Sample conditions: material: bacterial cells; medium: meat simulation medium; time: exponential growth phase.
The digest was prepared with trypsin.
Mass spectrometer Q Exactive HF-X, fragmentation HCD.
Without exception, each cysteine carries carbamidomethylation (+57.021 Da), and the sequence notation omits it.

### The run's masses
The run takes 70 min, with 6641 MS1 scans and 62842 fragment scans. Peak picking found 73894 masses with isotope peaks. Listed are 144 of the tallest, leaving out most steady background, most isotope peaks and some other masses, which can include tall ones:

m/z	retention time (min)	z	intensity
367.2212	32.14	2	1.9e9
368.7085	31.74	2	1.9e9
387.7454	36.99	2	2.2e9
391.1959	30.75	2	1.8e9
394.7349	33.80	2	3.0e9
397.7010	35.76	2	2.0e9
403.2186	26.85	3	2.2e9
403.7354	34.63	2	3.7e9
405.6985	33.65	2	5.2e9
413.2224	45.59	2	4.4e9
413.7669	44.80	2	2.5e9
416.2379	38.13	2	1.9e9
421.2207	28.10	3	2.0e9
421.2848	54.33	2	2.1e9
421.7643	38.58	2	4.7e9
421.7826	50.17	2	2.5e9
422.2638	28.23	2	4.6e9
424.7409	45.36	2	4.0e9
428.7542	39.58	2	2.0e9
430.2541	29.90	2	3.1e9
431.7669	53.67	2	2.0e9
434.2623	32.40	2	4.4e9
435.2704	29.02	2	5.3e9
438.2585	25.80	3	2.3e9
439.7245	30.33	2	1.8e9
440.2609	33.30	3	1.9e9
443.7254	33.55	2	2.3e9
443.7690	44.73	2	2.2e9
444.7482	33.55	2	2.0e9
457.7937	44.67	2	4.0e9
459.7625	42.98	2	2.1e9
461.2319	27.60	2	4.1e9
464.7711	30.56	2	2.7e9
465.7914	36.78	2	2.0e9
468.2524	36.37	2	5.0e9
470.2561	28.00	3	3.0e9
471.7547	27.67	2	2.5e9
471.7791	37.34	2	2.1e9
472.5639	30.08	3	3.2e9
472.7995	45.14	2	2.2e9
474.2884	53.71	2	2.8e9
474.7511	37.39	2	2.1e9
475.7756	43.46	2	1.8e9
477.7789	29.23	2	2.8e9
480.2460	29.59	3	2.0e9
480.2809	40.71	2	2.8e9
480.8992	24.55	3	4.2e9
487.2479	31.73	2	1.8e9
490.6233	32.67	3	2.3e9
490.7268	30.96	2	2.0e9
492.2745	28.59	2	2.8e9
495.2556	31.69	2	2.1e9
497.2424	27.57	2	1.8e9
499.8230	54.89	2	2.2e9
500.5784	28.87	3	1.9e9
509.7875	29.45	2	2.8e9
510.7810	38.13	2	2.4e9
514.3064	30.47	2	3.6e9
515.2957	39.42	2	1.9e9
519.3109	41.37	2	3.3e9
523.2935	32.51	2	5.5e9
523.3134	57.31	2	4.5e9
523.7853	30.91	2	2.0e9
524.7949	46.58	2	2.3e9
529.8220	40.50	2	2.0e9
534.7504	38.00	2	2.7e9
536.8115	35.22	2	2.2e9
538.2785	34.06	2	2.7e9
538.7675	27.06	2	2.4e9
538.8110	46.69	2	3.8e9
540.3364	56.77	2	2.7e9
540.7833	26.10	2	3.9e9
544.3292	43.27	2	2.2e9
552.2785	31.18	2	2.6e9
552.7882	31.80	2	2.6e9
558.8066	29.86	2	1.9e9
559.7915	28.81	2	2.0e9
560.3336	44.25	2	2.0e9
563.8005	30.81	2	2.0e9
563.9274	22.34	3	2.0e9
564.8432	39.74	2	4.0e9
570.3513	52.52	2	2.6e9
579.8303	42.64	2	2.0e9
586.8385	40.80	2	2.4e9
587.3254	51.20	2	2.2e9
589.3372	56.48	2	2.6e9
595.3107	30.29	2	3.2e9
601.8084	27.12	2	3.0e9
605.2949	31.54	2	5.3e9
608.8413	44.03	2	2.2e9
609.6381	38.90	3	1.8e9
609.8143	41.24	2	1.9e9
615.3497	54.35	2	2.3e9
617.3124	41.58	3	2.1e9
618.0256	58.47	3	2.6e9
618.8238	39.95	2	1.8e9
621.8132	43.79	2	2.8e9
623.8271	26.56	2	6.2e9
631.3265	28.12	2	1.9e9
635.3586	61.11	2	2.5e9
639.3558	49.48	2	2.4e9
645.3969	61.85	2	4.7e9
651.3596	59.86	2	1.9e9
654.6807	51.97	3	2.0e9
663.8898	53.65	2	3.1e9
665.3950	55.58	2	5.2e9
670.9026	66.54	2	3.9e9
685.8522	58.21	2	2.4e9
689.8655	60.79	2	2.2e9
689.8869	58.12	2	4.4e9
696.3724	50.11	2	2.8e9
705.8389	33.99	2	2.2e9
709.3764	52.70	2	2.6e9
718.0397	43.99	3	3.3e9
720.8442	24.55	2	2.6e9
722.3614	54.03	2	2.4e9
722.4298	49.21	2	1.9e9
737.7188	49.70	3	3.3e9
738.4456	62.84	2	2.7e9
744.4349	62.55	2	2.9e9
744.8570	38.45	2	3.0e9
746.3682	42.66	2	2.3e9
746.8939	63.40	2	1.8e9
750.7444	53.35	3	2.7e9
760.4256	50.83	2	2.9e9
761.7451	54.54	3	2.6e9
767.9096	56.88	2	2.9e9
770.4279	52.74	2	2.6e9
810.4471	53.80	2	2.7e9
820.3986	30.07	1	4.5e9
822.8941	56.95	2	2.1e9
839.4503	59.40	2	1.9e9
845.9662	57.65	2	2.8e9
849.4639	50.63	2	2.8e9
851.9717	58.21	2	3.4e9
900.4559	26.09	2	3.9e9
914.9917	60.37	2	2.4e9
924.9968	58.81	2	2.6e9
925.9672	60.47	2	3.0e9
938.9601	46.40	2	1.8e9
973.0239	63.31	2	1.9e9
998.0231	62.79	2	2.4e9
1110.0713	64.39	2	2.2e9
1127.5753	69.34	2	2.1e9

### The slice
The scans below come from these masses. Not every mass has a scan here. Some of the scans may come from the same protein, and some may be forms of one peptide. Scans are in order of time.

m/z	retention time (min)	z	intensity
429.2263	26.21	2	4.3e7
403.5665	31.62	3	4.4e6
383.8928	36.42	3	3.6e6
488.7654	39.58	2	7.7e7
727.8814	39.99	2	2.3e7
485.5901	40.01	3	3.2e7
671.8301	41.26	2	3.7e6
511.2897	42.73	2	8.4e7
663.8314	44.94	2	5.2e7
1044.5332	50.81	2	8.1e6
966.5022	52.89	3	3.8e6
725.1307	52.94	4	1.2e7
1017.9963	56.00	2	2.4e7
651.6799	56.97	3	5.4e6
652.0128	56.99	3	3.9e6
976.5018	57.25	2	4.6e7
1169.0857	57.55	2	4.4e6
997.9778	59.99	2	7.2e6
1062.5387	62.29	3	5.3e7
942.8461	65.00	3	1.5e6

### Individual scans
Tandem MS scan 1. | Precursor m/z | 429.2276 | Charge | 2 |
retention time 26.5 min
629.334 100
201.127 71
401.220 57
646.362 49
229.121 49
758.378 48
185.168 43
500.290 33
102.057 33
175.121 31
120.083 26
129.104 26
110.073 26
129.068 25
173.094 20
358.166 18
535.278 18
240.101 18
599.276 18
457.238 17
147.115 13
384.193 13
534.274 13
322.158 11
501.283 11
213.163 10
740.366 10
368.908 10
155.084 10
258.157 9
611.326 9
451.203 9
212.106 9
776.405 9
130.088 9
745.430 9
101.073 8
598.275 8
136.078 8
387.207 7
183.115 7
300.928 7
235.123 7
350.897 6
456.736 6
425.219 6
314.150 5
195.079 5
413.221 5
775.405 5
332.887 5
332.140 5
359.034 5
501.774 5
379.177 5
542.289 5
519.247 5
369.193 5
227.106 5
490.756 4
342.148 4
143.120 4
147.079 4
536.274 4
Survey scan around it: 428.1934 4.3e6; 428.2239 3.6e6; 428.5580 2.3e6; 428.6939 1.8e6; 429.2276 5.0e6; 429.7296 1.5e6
Proposed peptides:
  VEEVPER | very high
Protein: tRNA pseudouridine synthase A (truA, A0AAW9JNM2)
What each peak is:
102.06,imm(E)
175.12,y1+
201.13,a2+
227.11,int. PE
229.12,b2+
358.17,b3+
384.19,y3-NH3+
401.22,y3+
457.24,b4+
500.29,y4+
536.27,b5-H2O+
611.33,y5-H2O+
629.33,y5+
740.37,y6-H2O+
758.38,y6+

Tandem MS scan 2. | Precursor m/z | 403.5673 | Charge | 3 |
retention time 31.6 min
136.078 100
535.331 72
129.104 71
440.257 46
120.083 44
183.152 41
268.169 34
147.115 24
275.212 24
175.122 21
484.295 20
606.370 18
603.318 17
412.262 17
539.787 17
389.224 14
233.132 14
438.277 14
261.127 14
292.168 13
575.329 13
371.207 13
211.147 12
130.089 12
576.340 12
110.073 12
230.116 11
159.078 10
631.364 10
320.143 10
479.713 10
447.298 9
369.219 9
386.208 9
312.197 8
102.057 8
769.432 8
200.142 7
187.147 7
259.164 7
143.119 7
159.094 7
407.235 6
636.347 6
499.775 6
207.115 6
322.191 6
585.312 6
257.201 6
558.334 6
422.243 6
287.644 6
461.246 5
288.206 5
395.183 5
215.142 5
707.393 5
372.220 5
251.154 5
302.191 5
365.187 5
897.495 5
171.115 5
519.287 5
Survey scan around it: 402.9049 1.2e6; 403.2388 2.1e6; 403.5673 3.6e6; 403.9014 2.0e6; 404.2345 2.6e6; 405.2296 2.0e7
Proposed peptides:
  PITGAYAPYKK | very high
Protein: Lipoprotein (RAK27_10515, A0AAW9K2Y8)
What each peak is:
129.10,y1-H2O+
130.09,y1-NH3+
136.08,imm(Y)
147.12,y1+
159.08,int. TG
183.15,a2+
187.15,int. IT-CO
211.15,b2+
215.14,int. IT
230.12,int. TGA
233.13,int. PY-CO
257.20,y2-H2O+
261.13,int. PY
268.17,y4++
275.21,y2+
292.17,int. YK
312.20,b3+
369.22,b4+
389.22,int. PYK
412.26,a5+
422.24,b5-H2O+
438.28,y3+
440.26,b5+
499.78,y9++
535.33,y4+
575.33,a6+
585.31,b6-H2O+
603.32,b6+
606.37,y5+
769.43,y6+
897.50,y8+

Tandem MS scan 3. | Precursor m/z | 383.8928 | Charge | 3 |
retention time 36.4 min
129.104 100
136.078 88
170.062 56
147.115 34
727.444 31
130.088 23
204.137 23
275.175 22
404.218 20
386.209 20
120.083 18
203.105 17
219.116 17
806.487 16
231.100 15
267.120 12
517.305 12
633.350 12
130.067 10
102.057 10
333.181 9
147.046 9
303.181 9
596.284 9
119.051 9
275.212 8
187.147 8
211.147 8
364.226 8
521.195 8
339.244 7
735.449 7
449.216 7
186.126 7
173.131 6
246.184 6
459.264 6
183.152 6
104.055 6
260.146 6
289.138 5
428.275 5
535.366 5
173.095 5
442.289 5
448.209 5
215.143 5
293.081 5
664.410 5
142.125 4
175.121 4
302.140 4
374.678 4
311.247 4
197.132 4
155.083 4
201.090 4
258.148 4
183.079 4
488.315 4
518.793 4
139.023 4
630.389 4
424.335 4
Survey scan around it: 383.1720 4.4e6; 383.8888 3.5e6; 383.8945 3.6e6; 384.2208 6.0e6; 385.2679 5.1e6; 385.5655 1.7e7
Proposed peptides:
  ITEAAEFIKK | very high
Protein: Purine nucleoside phosphorylase (RAK27_17435, A0AAW9K6X1)
What each peak is:
102.06,imm(E)
120.08,imm(F)
129.10,y1-H2O+
130.09,y1-NH3+
147.12,y1+
187.15,a2+
197.13,b2-H2O+
215.14,b2+
275.21,y2+
459.26,y8-H2O++
518.79,y9++
535.37,y4+
664.41,y5+
735.45,y6+
806.49,y7+
Likely also present: YMKPLIEAGK [z=3] - y2+ 204.14, y3+ 275.18, y4+ 404.22, y5+ 517.31, y6+ 630.39, b5+ 633.35, y7+ 727.44

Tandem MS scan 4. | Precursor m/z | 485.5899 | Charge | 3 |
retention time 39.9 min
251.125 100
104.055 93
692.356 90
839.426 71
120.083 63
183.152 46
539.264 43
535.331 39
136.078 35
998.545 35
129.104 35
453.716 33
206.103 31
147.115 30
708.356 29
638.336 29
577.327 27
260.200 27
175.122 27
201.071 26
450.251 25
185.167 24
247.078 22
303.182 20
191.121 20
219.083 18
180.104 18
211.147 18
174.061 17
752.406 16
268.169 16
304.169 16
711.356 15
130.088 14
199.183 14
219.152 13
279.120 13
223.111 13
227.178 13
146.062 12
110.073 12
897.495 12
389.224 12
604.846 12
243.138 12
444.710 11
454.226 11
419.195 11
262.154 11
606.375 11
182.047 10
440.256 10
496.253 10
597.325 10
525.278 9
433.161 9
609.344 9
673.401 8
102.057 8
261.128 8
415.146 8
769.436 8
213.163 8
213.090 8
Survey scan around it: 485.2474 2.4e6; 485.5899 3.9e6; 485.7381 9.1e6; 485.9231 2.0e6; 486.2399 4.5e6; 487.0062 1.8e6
Relative to scan 2, this peptide measures about 246.07 Da heavier. The peaks in common include that scan's y1+, y4+, y4++, y5+, y6+ and y8+.
Proposed peptides:
  MDPITGAYAPYKK | very high
Protein: Lipoprotein (RAK27_10515, A0AAW9K2Y8)
What each peak is:
104.06,imm(M)
129.10,y1-H2O+
130.09,y1-NH3+
136.08,imm(Y)
147.12,y1+
219.08,a2+
247.08,b2+
268.17,y4++
389.22,int. PYK
440.26,int. PITGA
535.33,y4+
604.85,y11++
606.38,y5+
752.41,y6-NH3+
769.44,y6+
897.50,y8+
998.55,y9+

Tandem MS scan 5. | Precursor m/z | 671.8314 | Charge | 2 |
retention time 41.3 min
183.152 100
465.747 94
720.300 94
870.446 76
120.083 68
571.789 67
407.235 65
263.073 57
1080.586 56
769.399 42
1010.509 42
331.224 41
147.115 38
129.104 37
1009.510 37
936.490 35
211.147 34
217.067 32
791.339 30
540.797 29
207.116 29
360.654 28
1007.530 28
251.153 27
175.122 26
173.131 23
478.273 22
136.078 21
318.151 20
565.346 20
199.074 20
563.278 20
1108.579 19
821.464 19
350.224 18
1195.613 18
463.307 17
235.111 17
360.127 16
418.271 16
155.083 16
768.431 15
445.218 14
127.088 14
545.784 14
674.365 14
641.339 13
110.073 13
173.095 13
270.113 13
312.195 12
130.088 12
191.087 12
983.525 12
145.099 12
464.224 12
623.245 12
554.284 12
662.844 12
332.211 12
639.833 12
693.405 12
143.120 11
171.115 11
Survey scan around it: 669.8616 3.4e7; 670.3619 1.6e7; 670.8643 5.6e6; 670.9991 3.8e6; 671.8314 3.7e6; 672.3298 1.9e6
Proposed peptides:
  M(+15.99)DPITGAYAPYK | very high
Protein: Lipoprotein (RAK27_10515, A0AAW9K2Y8)
What each peak is:
129.10,y1-H2O+
130.09,y1-NH3+
136.08,imm(Y)
147.12,y1+
199.07,b2-CH4SO+
263.07,b2+
312.20,int. PIT
360.13,b3+
407.24,y3+
478.27,y4+
540.80,y10++
639.83,p-CH4SO++
641.34,y5+
769.40,y7+
870.45,y8+
983.53,y9+
1080.59,y10+
1195.61,y11+

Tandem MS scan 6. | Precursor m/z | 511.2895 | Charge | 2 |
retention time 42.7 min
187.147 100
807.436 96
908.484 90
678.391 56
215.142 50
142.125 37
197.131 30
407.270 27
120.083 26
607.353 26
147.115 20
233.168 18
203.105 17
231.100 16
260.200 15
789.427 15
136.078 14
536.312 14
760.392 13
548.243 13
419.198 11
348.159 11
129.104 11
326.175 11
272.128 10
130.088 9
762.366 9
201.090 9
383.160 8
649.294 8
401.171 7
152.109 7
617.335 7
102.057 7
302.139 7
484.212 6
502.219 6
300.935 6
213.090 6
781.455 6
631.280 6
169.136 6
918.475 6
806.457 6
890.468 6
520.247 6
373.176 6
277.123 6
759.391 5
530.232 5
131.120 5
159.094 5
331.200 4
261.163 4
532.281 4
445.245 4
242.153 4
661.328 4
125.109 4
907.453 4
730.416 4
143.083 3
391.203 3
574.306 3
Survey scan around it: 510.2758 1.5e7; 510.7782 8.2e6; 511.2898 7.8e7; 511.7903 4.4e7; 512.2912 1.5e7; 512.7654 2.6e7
Relative to scan 3, the neutral mass is about 128.09 Da lighter. Shared peaks include that scan's b2+ and y1+. Moved by the same mass: that scan's y4+ to 407.27 (y3+ here), y5+ to 536.31 (y4+ here), y6+ to 607.35 (y5+ here), y7+ to 678.39 (y6+ here).
Proposed peptides:
  ITEAAEFIK | very high
Protein: Purine nucleoside phosphorylase (RAK27_17435, A0AAW9K6X1)
What each peak is:
102.06,imm(E)
120.08,imm(F)
129.10,y1-H2O+
130.09,y1-NH3+
143.08,int. AA
147.12,y1+
187.15,a2+
197.13,b2-H2O+
201.09,int. EA
203.11,int. TE-CO
213.09,int. TE-H2O
215.14,b2+
231.10,int. TE
233.17,int. FI-CO
260.20,y2+
261.16,int. FI
272.13,int. EAA
277.12,int. EF
302.14,int. TEA
326.18,b3-H2O+
348.16,int. AEF
373.18,int. TEAA
401.17,int. EAAE
407.27,y3+
419.20,int. AAEF
536.31,y4+
607.35,y5+
678.39,y6+
789.43,y7-H2O+
807.44,y7+
890.47,y8-H2O+
908.48,y8+

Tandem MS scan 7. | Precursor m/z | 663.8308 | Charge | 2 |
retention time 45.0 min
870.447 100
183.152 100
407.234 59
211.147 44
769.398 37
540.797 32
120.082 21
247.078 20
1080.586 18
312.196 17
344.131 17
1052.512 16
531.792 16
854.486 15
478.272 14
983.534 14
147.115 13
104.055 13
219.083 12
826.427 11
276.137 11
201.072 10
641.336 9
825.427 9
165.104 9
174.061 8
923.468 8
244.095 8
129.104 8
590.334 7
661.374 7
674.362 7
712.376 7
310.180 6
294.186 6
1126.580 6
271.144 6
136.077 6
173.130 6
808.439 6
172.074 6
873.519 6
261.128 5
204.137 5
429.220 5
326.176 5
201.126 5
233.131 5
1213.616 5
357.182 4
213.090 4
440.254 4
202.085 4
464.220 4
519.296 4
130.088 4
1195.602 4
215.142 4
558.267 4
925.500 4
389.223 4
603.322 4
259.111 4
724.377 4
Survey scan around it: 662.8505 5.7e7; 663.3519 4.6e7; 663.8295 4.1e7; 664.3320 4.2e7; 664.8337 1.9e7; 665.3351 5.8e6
Compared with scan 5, the neutral mass is about 16.00 Da lighter. The peaks in common include scan 5's y3+, y4+, y5+, y7+, y8+, y9+, y10+ and y10++. Shifted by that mass: scan 5's b2+ to 247.08, b3+ to 344.13.
Proposed peptides:
  MDPITGAYAPYK | very high
Protein: Lipoprotein (RAK27_10515, A0AAW9K2Y8)
What each peak is:
104.06,imm(M)
129.10,y1-H2O+
130.09,y1-NH3+
136.08,imm(Y)
147.12,y1+
183.15,int. PI-CO
211.15,int. PI
213.09,int. DP
215.14,int. IT
219.08,a2+
233.13,int. PY-CO
247.08,b2+
261.13,int. PY
294.19,int. PIT-H2O
310.18,y2+
312.20,int. PIT
326.18,int. DPI
344.13,b3+
389.22,y3-H2O+
407.23,y3+
440.25,int. PITGA
478.27,y4+
531.79,y10-H2O++
540.80,y10++
558.27,b5+
603.32,int. PITGAY
641.34,y5+
712.38,y6+
769.40,y7+
870.45,y8+
983.53,y9+
1080.59,y10+
Likely also present: FQEDFAAAATTR [z=2] - b2+ 276.14, y5+ 519.30, y6+ 590.33, y7+ 661.37, y8+ 808.44, y9+ 923.47, y10+ 1052.51

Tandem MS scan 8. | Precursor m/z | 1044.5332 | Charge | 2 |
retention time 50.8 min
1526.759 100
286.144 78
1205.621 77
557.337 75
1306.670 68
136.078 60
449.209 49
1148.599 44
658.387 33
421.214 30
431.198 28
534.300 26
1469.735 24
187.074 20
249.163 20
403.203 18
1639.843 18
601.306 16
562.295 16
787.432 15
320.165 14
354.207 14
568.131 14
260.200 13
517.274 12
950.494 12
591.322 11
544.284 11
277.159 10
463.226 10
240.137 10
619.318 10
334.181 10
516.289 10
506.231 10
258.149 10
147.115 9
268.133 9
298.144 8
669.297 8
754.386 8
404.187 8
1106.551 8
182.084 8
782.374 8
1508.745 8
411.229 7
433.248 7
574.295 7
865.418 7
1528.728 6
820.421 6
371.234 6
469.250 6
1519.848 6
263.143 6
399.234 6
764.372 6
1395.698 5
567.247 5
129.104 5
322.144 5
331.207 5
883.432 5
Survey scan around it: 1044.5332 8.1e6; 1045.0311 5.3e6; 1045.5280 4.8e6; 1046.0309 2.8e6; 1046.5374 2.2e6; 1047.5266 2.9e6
Proposed peptides:
  EGVYIGYTGPTYETPAEIK | high
Protein: Purine nucleoside phosphorylase (RAK27_17435, A0AAW9K6X1)
What each peak is:
129.10,y1-H2O+
136.08,imm(Y)
147.12,y1+
187.07,b2+
249.16,int. YI-CO
258.15,a3+
260.20,y2+
263.14,int. VY
268.13,b3-H2O+
277.16,int. YI
286.14,b3+
298.14,int. PAE
320.17,int. GVY
322.14,int. GYT
334.18,int. YIG
371.23,y3-H2O+
411.23,int. PAEI
421.21,a4+
431.20,b4-H2O+
433.25,int. GVYI
449.21,b4+
517.27,y9-H2O++
534.30,a5+
544.28,b5-H2O+
557.34,y5+
562.30,b5+
591.32,a6+
601.31,b6-H2O+
619.32,b6+
658.39,y6+
764.37,b7-H2O+
787.43,y7+
820.42,y15++
865.42,b8-H2O+
883.43,b8+
950.49,y8+
1148.60,y10+
1205.62,y11+
1306.67,y12+
1469.74,y13+
1508.75,y14-H2O+
1526.76,y14+
1639.84,y15+

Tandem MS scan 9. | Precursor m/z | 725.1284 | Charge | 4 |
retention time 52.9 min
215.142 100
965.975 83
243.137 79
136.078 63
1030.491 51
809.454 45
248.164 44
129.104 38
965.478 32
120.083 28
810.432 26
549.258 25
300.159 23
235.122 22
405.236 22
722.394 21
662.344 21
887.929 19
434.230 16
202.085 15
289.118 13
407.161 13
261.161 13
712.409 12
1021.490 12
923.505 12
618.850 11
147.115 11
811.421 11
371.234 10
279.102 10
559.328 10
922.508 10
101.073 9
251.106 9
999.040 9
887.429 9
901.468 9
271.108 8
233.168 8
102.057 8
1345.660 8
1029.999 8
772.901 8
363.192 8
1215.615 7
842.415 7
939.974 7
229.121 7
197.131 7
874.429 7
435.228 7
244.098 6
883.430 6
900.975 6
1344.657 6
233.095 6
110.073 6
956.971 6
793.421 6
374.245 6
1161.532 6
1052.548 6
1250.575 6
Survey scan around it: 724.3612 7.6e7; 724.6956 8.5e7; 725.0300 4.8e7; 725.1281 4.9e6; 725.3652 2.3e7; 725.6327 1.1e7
Proposed peptides:
  YDQIPHFPVSTVEGHAGQLVYGQLGGK | high
Protein: Purine nucleoside phosphorylase (RAK27_17435, A0AAW9K6X1)
What each peak is:
101.07,imm(Q)
102.06,imm(E)
110.07,imm(H)
120.08,imm(F)
129.10,y1-H2O+
136.08,imm(Y)
147.12,y1+
251.11,a2+
261.16,y3+
279.10,b2+
374.25,y4+
407.16,b3+
559.33,y6+
722.39,y7+
793.42,y23+++
883.43,b7-H2O+
900.98,y18++
999.04,y20++

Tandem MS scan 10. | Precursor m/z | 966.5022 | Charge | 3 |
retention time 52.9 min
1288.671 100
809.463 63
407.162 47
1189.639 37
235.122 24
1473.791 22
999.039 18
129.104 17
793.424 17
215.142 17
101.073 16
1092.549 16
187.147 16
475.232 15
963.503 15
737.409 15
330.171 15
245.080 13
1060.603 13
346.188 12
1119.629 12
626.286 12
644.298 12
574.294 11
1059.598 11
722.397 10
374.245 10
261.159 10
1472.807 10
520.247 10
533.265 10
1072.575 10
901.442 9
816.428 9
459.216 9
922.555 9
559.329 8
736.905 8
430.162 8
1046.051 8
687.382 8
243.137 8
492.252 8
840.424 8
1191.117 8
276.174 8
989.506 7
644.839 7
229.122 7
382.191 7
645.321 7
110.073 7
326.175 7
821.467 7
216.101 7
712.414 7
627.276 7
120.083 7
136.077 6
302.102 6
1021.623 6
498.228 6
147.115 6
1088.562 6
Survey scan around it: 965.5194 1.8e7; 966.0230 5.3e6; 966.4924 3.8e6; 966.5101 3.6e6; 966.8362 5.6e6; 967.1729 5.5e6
The same neutral mass as scan 9, in a different charge state and at about the same time. Recurring here: scan 9's b3+, y1+, y3+, y4+, y6+, y7+ and y20++.
Proposed peptides:
  YDQIPHFPVSTVEGHAGQLVYGQLGGK | high
Protein: Purine nucleoside phosphorylase (RAK27_17435, A0AAW9K6X1)
What each peak is:
101.07,imm(Q)
110.07,imm(H)
120.08,imm(F)
129.10,y1-H2O+
136.08,imm(Y)
147.12,y1+
261.16,y3+
330.17,int. TVE
374.25,y4+
382.19,int. PHF
407.16,b3+
492.25,a4+
520.25,b4+
559.33,y6+
722.40,y7+
821.47,y8+
901.44,b7+
999.04,y20++
1072.58,y21++
1088.56,b20++
1119.63,y11+
1189.64,y23++

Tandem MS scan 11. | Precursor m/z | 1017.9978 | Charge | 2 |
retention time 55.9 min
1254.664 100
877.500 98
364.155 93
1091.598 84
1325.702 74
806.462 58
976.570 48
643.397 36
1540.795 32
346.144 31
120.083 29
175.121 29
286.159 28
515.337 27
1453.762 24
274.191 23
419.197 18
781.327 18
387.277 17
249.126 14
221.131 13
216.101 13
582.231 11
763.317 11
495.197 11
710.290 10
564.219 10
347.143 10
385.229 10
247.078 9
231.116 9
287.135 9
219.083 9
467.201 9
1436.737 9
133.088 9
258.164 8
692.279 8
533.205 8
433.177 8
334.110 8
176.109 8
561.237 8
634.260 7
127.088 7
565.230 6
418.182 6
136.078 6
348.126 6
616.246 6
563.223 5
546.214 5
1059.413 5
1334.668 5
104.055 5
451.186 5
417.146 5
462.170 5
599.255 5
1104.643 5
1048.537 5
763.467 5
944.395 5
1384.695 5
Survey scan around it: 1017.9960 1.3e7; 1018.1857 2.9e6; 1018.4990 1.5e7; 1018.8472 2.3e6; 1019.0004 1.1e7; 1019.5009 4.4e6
Proposed peptides:
  FTDMSQAYDVAYQQIVR | very high
Protein: Purine nucleoside phosphorylase (RAK27_17435, A0AAW9K6X1)
What each peak is:
104.06,imm(M)
120.08,imm(F)
136.08,imm(Y)
175.12,y1+
216.10,int. SQ
219.08,int. MS
221.13,a2+
231.12,b2-H2O+
247.08,int. DM
249.13,b2+
274.19,y2+
334.11,int. DMS
346.14,b3-H2O+
347.14,int. MSQ
348.13,int. TDM
364.16,b3+
387.28,y3+
418.18,int. MSQA
462.17,int. DMSQ
467.20,a4+
495.20,b4+
515.34,y4+
564.22,b5-H2O+
582.23,b5+
643.40,y5+
692.28,b6-H2O+
710.29,b6+
763.32,b7-H2O+
781.33,b7+
806.46,y6+
877.50,y7+
944.40,b8+
976.57,y8+
1059.41,b9+
1091.60,y9+
1254.66,y10+
1325.70,y11+
1436.74,y12-NH3+
1453.76,y12+
1540.80,y13+

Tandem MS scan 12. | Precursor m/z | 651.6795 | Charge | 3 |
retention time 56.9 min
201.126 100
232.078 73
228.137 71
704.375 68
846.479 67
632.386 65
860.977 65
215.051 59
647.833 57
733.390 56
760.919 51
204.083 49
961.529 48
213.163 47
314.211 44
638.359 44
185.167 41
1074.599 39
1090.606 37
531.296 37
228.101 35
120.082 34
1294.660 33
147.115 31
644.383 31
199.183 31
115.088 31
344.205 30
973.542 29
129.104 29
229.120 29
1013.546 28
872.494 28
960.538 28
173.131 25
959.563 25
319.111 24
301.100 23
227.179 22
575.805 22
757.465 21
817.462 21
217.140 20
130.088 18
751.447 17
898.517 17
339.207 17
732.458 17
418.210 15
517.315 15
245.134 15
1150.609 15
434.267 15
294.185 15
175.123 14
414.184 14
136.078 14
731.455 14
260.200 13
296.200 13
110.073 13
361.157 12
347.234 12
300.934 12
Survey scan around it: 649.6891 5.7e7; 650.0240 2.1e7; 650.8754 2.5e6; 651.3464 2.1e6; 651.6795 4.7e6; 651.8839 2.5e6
Proposed peptides:
  ACSLLIGSHDFIGFSSLK picked at isotope +1 | very high
Protein: tRNA pseudouridine synthase A (truA, A0AAW9JNM2)
What each peak is:
110.07,imm(H)
120.08,imm(F)
129.10,y1-H2O+
130.09,y1-NH3+
147.12,y1+
204.08,a2+
232.08,b2+
260.20,y2+
296.20,int. SLL-H2O
301.10,b3-H2O+
314.21,int. SLL
319.11,b3+
347.23,y3+
361.16,int. CSL
414.18,b4-H2O+
434.27,y4+
575.81,y10++
638.36,y6+
647.83,y12++
704.38,y13++
751.45,y7+
760.92,y14++
817.46,y15++
860.98,y16++
898.52,y8+
1013.55,y9+
1150.61,y10+
1294.66,y12+

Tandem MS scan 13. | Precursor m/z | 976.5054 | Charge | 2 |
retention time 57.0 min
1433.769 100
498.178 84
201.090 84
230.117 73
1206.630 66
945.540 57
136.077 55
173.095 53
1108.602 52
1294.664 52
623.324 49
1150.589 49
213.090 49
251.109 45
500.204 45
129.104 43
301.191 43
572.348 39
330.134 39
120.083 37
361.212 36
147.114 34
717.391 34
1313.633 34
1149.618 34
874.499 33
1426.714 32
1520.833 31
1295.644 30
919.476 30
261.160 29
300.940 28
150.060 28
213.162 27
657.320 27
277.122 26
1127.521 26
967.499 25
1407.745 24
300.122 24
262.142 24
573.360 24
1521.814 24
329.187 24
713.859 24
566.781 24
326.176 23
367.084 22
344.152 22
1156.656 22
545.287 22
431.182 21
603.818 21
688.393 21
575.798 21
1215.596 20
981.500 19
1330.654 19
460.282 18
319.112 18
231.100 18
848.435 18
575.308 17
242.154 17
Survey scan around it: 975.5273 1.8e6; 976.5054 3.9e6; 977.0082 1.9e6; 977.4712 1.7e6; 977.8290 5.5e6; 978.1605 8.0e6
Proposed peptides:
  AEETSPDLYASVDLVVDK picked at isotope +1 | high
Protein: Ribosome hibernation promoting factor (raiA, A0AAW9K517)
What each peak is:
129.10,y1-H2O+
136.08,imm(Y)
147.11,y1+
173.10,a2+
201.09,b2+
262.14,y2+
300.12,int. SPD
326.18,int. PDL
330.13,b3+
361.21,y3+
431.18,b4+
460.28,y4+
500.20,b5-H2O+
688.39,y6+
717.39,y13++
874.50,y8+
945.54,y9+
1108.60,y10+
1433.77,y13+

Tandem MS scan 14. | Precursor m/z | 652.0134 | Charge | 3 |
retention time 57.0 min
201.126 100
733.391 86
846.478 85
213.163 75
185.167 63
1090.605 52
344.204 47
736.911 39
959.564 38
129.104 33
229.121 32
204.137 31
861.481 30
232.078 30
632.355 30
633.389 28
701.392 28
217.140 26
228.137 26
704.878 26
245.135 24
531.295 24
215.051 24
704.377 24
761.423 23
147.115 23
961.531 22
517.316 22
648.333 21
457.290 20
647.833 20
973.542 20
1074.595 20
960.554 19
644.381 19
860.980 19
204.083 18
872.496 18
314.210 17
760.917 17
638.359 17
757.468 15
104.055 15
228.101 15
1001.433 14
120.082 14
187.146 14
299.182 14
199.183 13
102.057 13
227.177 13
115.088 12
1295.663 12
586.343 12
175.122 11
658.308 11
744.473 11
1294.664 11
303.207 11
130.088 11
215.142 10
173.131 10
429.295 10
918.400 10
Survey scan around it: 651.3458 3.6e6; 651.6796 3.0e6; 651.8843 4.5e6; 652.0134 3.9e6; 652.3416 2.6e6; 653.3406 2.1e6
Proposed peptides:
  ACSLLIGSHDFIGFSSLK picked at isotope +2 | high
Protein: tRNA pseudouridine synthase A (truA, A0AAW9JNM2)
What each peak is:
120.08,imm(F)
129.10,y1-H2O+
130.09,y1-NH3+
147.12,y1+
204.08,a2+
232.08,b2+
638.36,y6+
647.83,y12++
648.33,y12++ M+1
704.38,y13++
704.88,y13++ M+1
760.92,y14++
761.42,y14++ M+1
860.98,y16++
861.48,y16++ M+1
1294.66,y12+
1295.66,y12+ M+1

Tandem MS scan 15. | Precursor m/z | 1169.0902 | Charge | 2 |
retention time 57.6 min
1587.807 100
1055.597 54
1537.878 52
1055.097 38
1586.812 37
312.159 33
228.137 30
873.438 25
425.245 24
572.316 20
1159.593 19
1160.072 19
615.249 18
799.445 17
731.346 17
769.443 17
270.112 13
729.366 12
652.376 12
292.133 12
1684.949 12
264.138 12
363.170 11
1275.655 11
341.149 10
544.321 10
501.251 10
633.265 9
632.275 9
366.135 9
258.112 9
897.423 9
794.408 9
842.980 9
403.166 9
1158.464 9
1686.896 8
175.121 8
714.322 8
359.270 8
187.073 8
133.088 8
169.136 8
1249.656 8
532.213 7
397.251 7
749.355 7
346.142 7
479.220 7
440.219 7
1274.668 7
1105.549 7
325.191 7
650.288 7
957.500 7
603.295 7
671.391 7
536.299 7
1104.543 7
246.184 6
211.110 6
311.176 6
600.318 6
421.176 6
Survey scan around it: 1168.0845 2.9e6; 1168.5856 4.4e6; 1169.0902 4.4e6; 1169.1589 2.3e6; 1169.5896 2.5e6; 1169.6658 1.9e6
Proposed peptides:
  QYAGETVPSQGLFLDEVYYR picked at isotope +2 | high
Protein: tRNA pseudouridine synthase A (truA, A0AAW9JNM2)
What each peak is:
175.12,y1+
264.14,a2+
292.13,b2+
346.14,b3-NH3+
363.17,b3+
403.17,b4-NH3+
501.25,y3+
532.21,b5-NH3+
600.32,y4+
632.28,b6-H2O+
633.27,b6-NH3+
650.29,b6+
729.37,y5+
731.35,b7-H2O+
749.36,b7+
1104.54,y8+
1105.55,y8+ M+1
1274.67,y10+
1586.81,y13+
1587.81,y13+ M+1

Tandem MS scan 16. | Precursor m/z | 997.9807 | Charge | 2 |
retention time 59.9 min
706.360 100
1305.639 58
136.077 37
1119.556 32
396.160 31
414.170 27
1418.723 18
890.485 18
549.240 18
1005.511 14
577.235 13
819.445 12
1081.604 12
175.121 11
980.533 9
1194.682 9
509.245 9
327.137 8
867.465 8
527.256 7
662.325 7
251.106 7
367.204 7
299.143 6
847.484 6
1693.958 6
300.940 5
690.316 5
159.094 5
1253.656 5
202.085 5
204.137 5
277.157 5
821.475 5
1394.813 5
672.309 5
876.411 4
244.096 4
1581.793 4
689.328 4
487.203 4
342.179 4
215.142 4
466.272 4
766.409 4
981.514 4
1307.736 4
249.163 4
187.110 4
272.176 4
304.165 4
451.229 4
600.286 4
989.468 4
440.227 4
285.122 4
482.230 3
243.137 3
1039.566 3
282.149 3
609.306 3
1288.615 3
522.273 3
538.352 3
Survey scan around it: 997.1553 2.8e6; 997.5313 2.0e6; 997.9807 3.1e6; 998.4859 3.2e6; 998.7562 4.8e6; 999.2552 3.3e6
Proposed peptides:
  YSYYIWNDAIPSAFER | very high
Protein: tRNA pseudouridine synthase A (truA, A0AAW9JNM2)
What each peak is:
136.08,imm(Y)
159.09,imm(W)
175.12,y1+
249.16,int. YI-CO
251.11,b2+
277.16,int. YI
299.14,int. YY-CO
304.17,y2+
327.14,int. YY
396.16,b3-H2O+
414.17,b3+
487.20,int. WNDA
522.27,y4+
527.26,int. SYYI
549.24,a4+
577.24,b4+
609.31,y5+
662.33,a5+
672.31,b5-H2O+
689.33,y6-NH3+
690.32,b5+
706.36,y6+
819.45,y7+
876.41,b6+
890.49,y8+
989.47,p-NH3++
1005.51,y9+
1119.56,y10+
1288.62,y11-NH3+
1305.64,y11+
1418.72,y12+
1581.79,y13+
Likely also present: NSTPTTSLLTITSNVVYGK [z=2] - b2+ 202.09, y2+ 204.14, y3+ 367.20, y4+ 466.27, y8+ 867.47, y10+ 1081.60, y11+ 1194.68, y13+ 1394.81, y16+ 1693.96

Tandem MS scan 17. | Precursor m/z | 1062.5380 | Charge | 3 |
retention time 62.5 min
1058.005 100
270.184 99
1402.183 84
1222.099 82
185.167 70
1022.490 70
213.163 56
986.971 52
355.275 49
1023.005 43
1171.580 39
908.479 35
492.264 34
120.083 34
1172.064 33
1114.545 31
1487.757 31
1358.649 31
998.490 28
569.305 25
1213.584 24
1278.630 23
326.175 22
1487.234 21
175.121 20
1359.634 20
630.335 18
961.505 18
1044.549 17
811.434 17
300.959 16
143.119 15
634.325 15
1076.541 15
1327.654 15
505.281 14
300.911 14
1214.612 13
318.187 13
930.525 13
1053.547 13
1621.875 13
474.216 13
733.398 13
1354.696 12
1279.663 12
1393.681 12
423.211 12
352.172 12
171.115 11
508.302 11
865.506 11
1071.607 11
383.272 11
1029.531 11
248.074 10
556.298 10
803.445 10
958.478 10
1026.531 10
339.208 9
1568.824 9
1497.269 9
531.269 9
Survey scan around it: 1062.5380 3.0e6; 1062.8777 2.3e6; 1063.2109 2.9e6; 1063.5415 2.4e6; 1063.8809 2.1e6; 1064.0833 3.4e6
Proposed peptides:
  VIGISCITNLAAGMQESLNHDEVVETTQR | very high
Protein: Purine nucleoside phosphorylase (RAK27_17435, A0AAW9K6X1)
What each peak is:
143.12,int. IG-CO
171.12,int. IG
175.12,y1+
185.17,a2+
213.16,b2+
248.07,int. SC
270.18,b3+
355.28,a4+
383.27,b4+
505.28,y4+
630.34,b6+
634.33,y5+
733.40,y6+
961.51,y8+
986.97,y17++
1022.49,y18++
1058.01,y19++
1071.61,b10+
1076.54,y9+
1114.55,y20++
1171.58,y21++
1213.58,y10+
1222.10,y22++
1278.63,y23++
1327.65,y11+
1358.65,y24++
1393.68,y25-NH3++
1402.18,y25++
1487.23,y27++
1497.27,b28-H2O++

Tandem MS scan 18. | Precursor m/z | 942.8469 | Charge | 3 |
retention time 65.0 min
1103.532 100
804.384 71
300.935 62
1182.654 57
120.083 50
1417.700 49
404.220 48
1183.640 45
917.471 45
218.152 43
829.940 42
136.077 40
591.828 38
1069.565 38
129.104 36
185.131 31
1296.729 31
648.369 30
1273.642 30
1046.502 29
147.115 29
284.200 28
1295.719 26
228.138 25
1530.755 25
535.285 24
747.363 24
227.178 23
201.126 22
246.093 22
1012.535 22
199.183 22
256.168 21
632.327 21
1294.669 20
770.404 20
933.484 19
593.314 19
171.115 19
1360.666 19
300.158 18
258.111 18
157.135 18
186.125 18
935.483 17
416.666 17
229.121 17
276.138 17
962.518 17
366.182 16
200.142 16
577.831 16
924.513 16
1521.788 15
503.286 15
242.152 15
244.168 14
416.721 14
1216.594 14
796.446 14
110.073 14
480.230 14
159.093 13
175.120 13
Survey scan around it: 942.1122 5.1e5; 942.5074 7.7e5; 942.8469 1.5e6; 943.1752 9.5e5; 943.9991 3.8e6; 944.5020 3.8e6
Proposed peptides:
  KQGIEDVEIGLILGSGLGELGDEVGEAK picked at isotope +1 | very high
Protein: Purine nucleoside phosphorylase (RAK27_17435, A0AAW9K6X1)
What each peak is:
129.10,y1-H2O+
147.12,y1+
171.12,int. GI
199.18,int. LI-CO
200.14,y2-H2O+
201.13,y2-NH3+
218.15,y2+
227.18,int. LI
228.14,int. GLG
229.12,int. VE
258.11,int. GEA
284.20,int. IGL
300.16,int. GIE
404.22,y4+
503.29,y5+
535.29,b10++
591.83,b11++
632.33,y6+
648.37,b12++
747.36,y7+
770.40,b7+
796.45,b16-H2O++
804.38,y8+
917.47,y9+
1012.54,b9+
1046.50,y10+
1069.57,b10+
1103.53,y11+
1182.65,b11+
1216.59,y12+
1273.64,y13+
1295.72,b12+
1296.73,b12+ M+1
1360.67,y14+
1417.70,y15+
1530.76,y16+

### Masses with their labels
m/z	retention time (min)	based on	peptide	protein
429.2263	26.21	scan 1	VEEVPER	truA
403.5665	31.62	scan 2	PITGAYAPYKK	Lipoprotein (A0AAW9K2Y8)
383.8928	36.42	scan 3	ITEAAEFIKK	Purine nucleoside phosphorylase (A0AAW9K6X1)
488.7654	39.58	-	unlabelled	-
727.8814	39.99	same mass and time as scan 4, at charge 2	MDPITGAYAPYKK	Lipoprotein (A0AAW9K2Y8)
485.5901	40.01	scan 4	MDPITGAYAPYKK	Lipoprotein (A0AAW9K2Y8)
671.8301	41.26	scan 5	M(+15.99)DPITGAYAPYK	Lipoprotein (A0AAW9K2Y8)
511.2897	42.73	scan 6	ITEAAEFIK	Purine nucleoside phosphorylase (A0AAW9K6X1)
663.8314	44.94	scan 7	MDPITGAYAPYK	Lipoprotein (A0AAW9K2Y8)
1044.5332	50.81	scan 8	EGVYIGYTGPTYETPAEIK	Purine nucleoside phosphorylase (A0AAW9K6X1)
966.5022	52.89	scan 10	YDQIPHFPVSTVEGHAGQLVYGQLGGK	Purine nucleoside phosphorylase (A0AAW9K6X1)
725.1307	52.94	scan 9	YDQIPHFPVSTVEGHAGQLVYGQLGGK	Purine nucleoside phosphorylase (A0AAW9K6X1)
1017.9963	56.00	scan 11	FTDMSQAYDVAYQQIVR	Purine nucleoside phosphorylase (A0AAW9K6X1)
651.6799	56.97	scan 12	ACSLLIGSHDFIGFSSLK picked at isotope +1	truA
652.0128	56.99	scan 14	ACSLLIGSHDFIGFSSLK picked at isotope +2	truA
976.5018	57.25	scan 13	AEETSPDLYASVDLVVDK picked at isotope +1	raiA
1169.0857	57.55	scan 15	QYAGETVPSQGLFLDEVYYR picked at isotope +2	truA
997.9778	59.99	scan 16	YSYYIWNDAIPSAFER	truA
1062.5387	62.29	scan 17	VIGISCITNLAAGMQESLNHDEVVETTQR	Purine nucleoside phosphorylase (A0AAW9K6X1)
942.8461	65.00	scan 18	KQGIEDVEIGLILGSGLGELGDEVGEAK picked at isotope +1	Purine nucleoside phosphorylase (A0AAW9K6X1)

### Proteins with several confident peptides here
- Scans 1, 12, 14, 15 and 16: 4 peptides of tRNA pseudouridine synthase A (truA, A0AAW9JNM2). These scans cover residues 93-99, 111-126, 144-161 and 227-246 of its 246 residues.
- Scans 2, 4, 5 and 7: 3 peptides of Lipoprotein (RAK27_10515, A0AAW9K2Y8). These scans cover residues 343-355 of its 355 residues.
- Scans 3, 6, 8, 9, 10, 11, 17 and 18: 7 peptides of Purine nucleoside phosphorylase (RAK27_17435, A0AAW9K6X1). These scans cover residues 9-45, 49-75, 155-171, 183-201 and 229-257 of its 273 residues.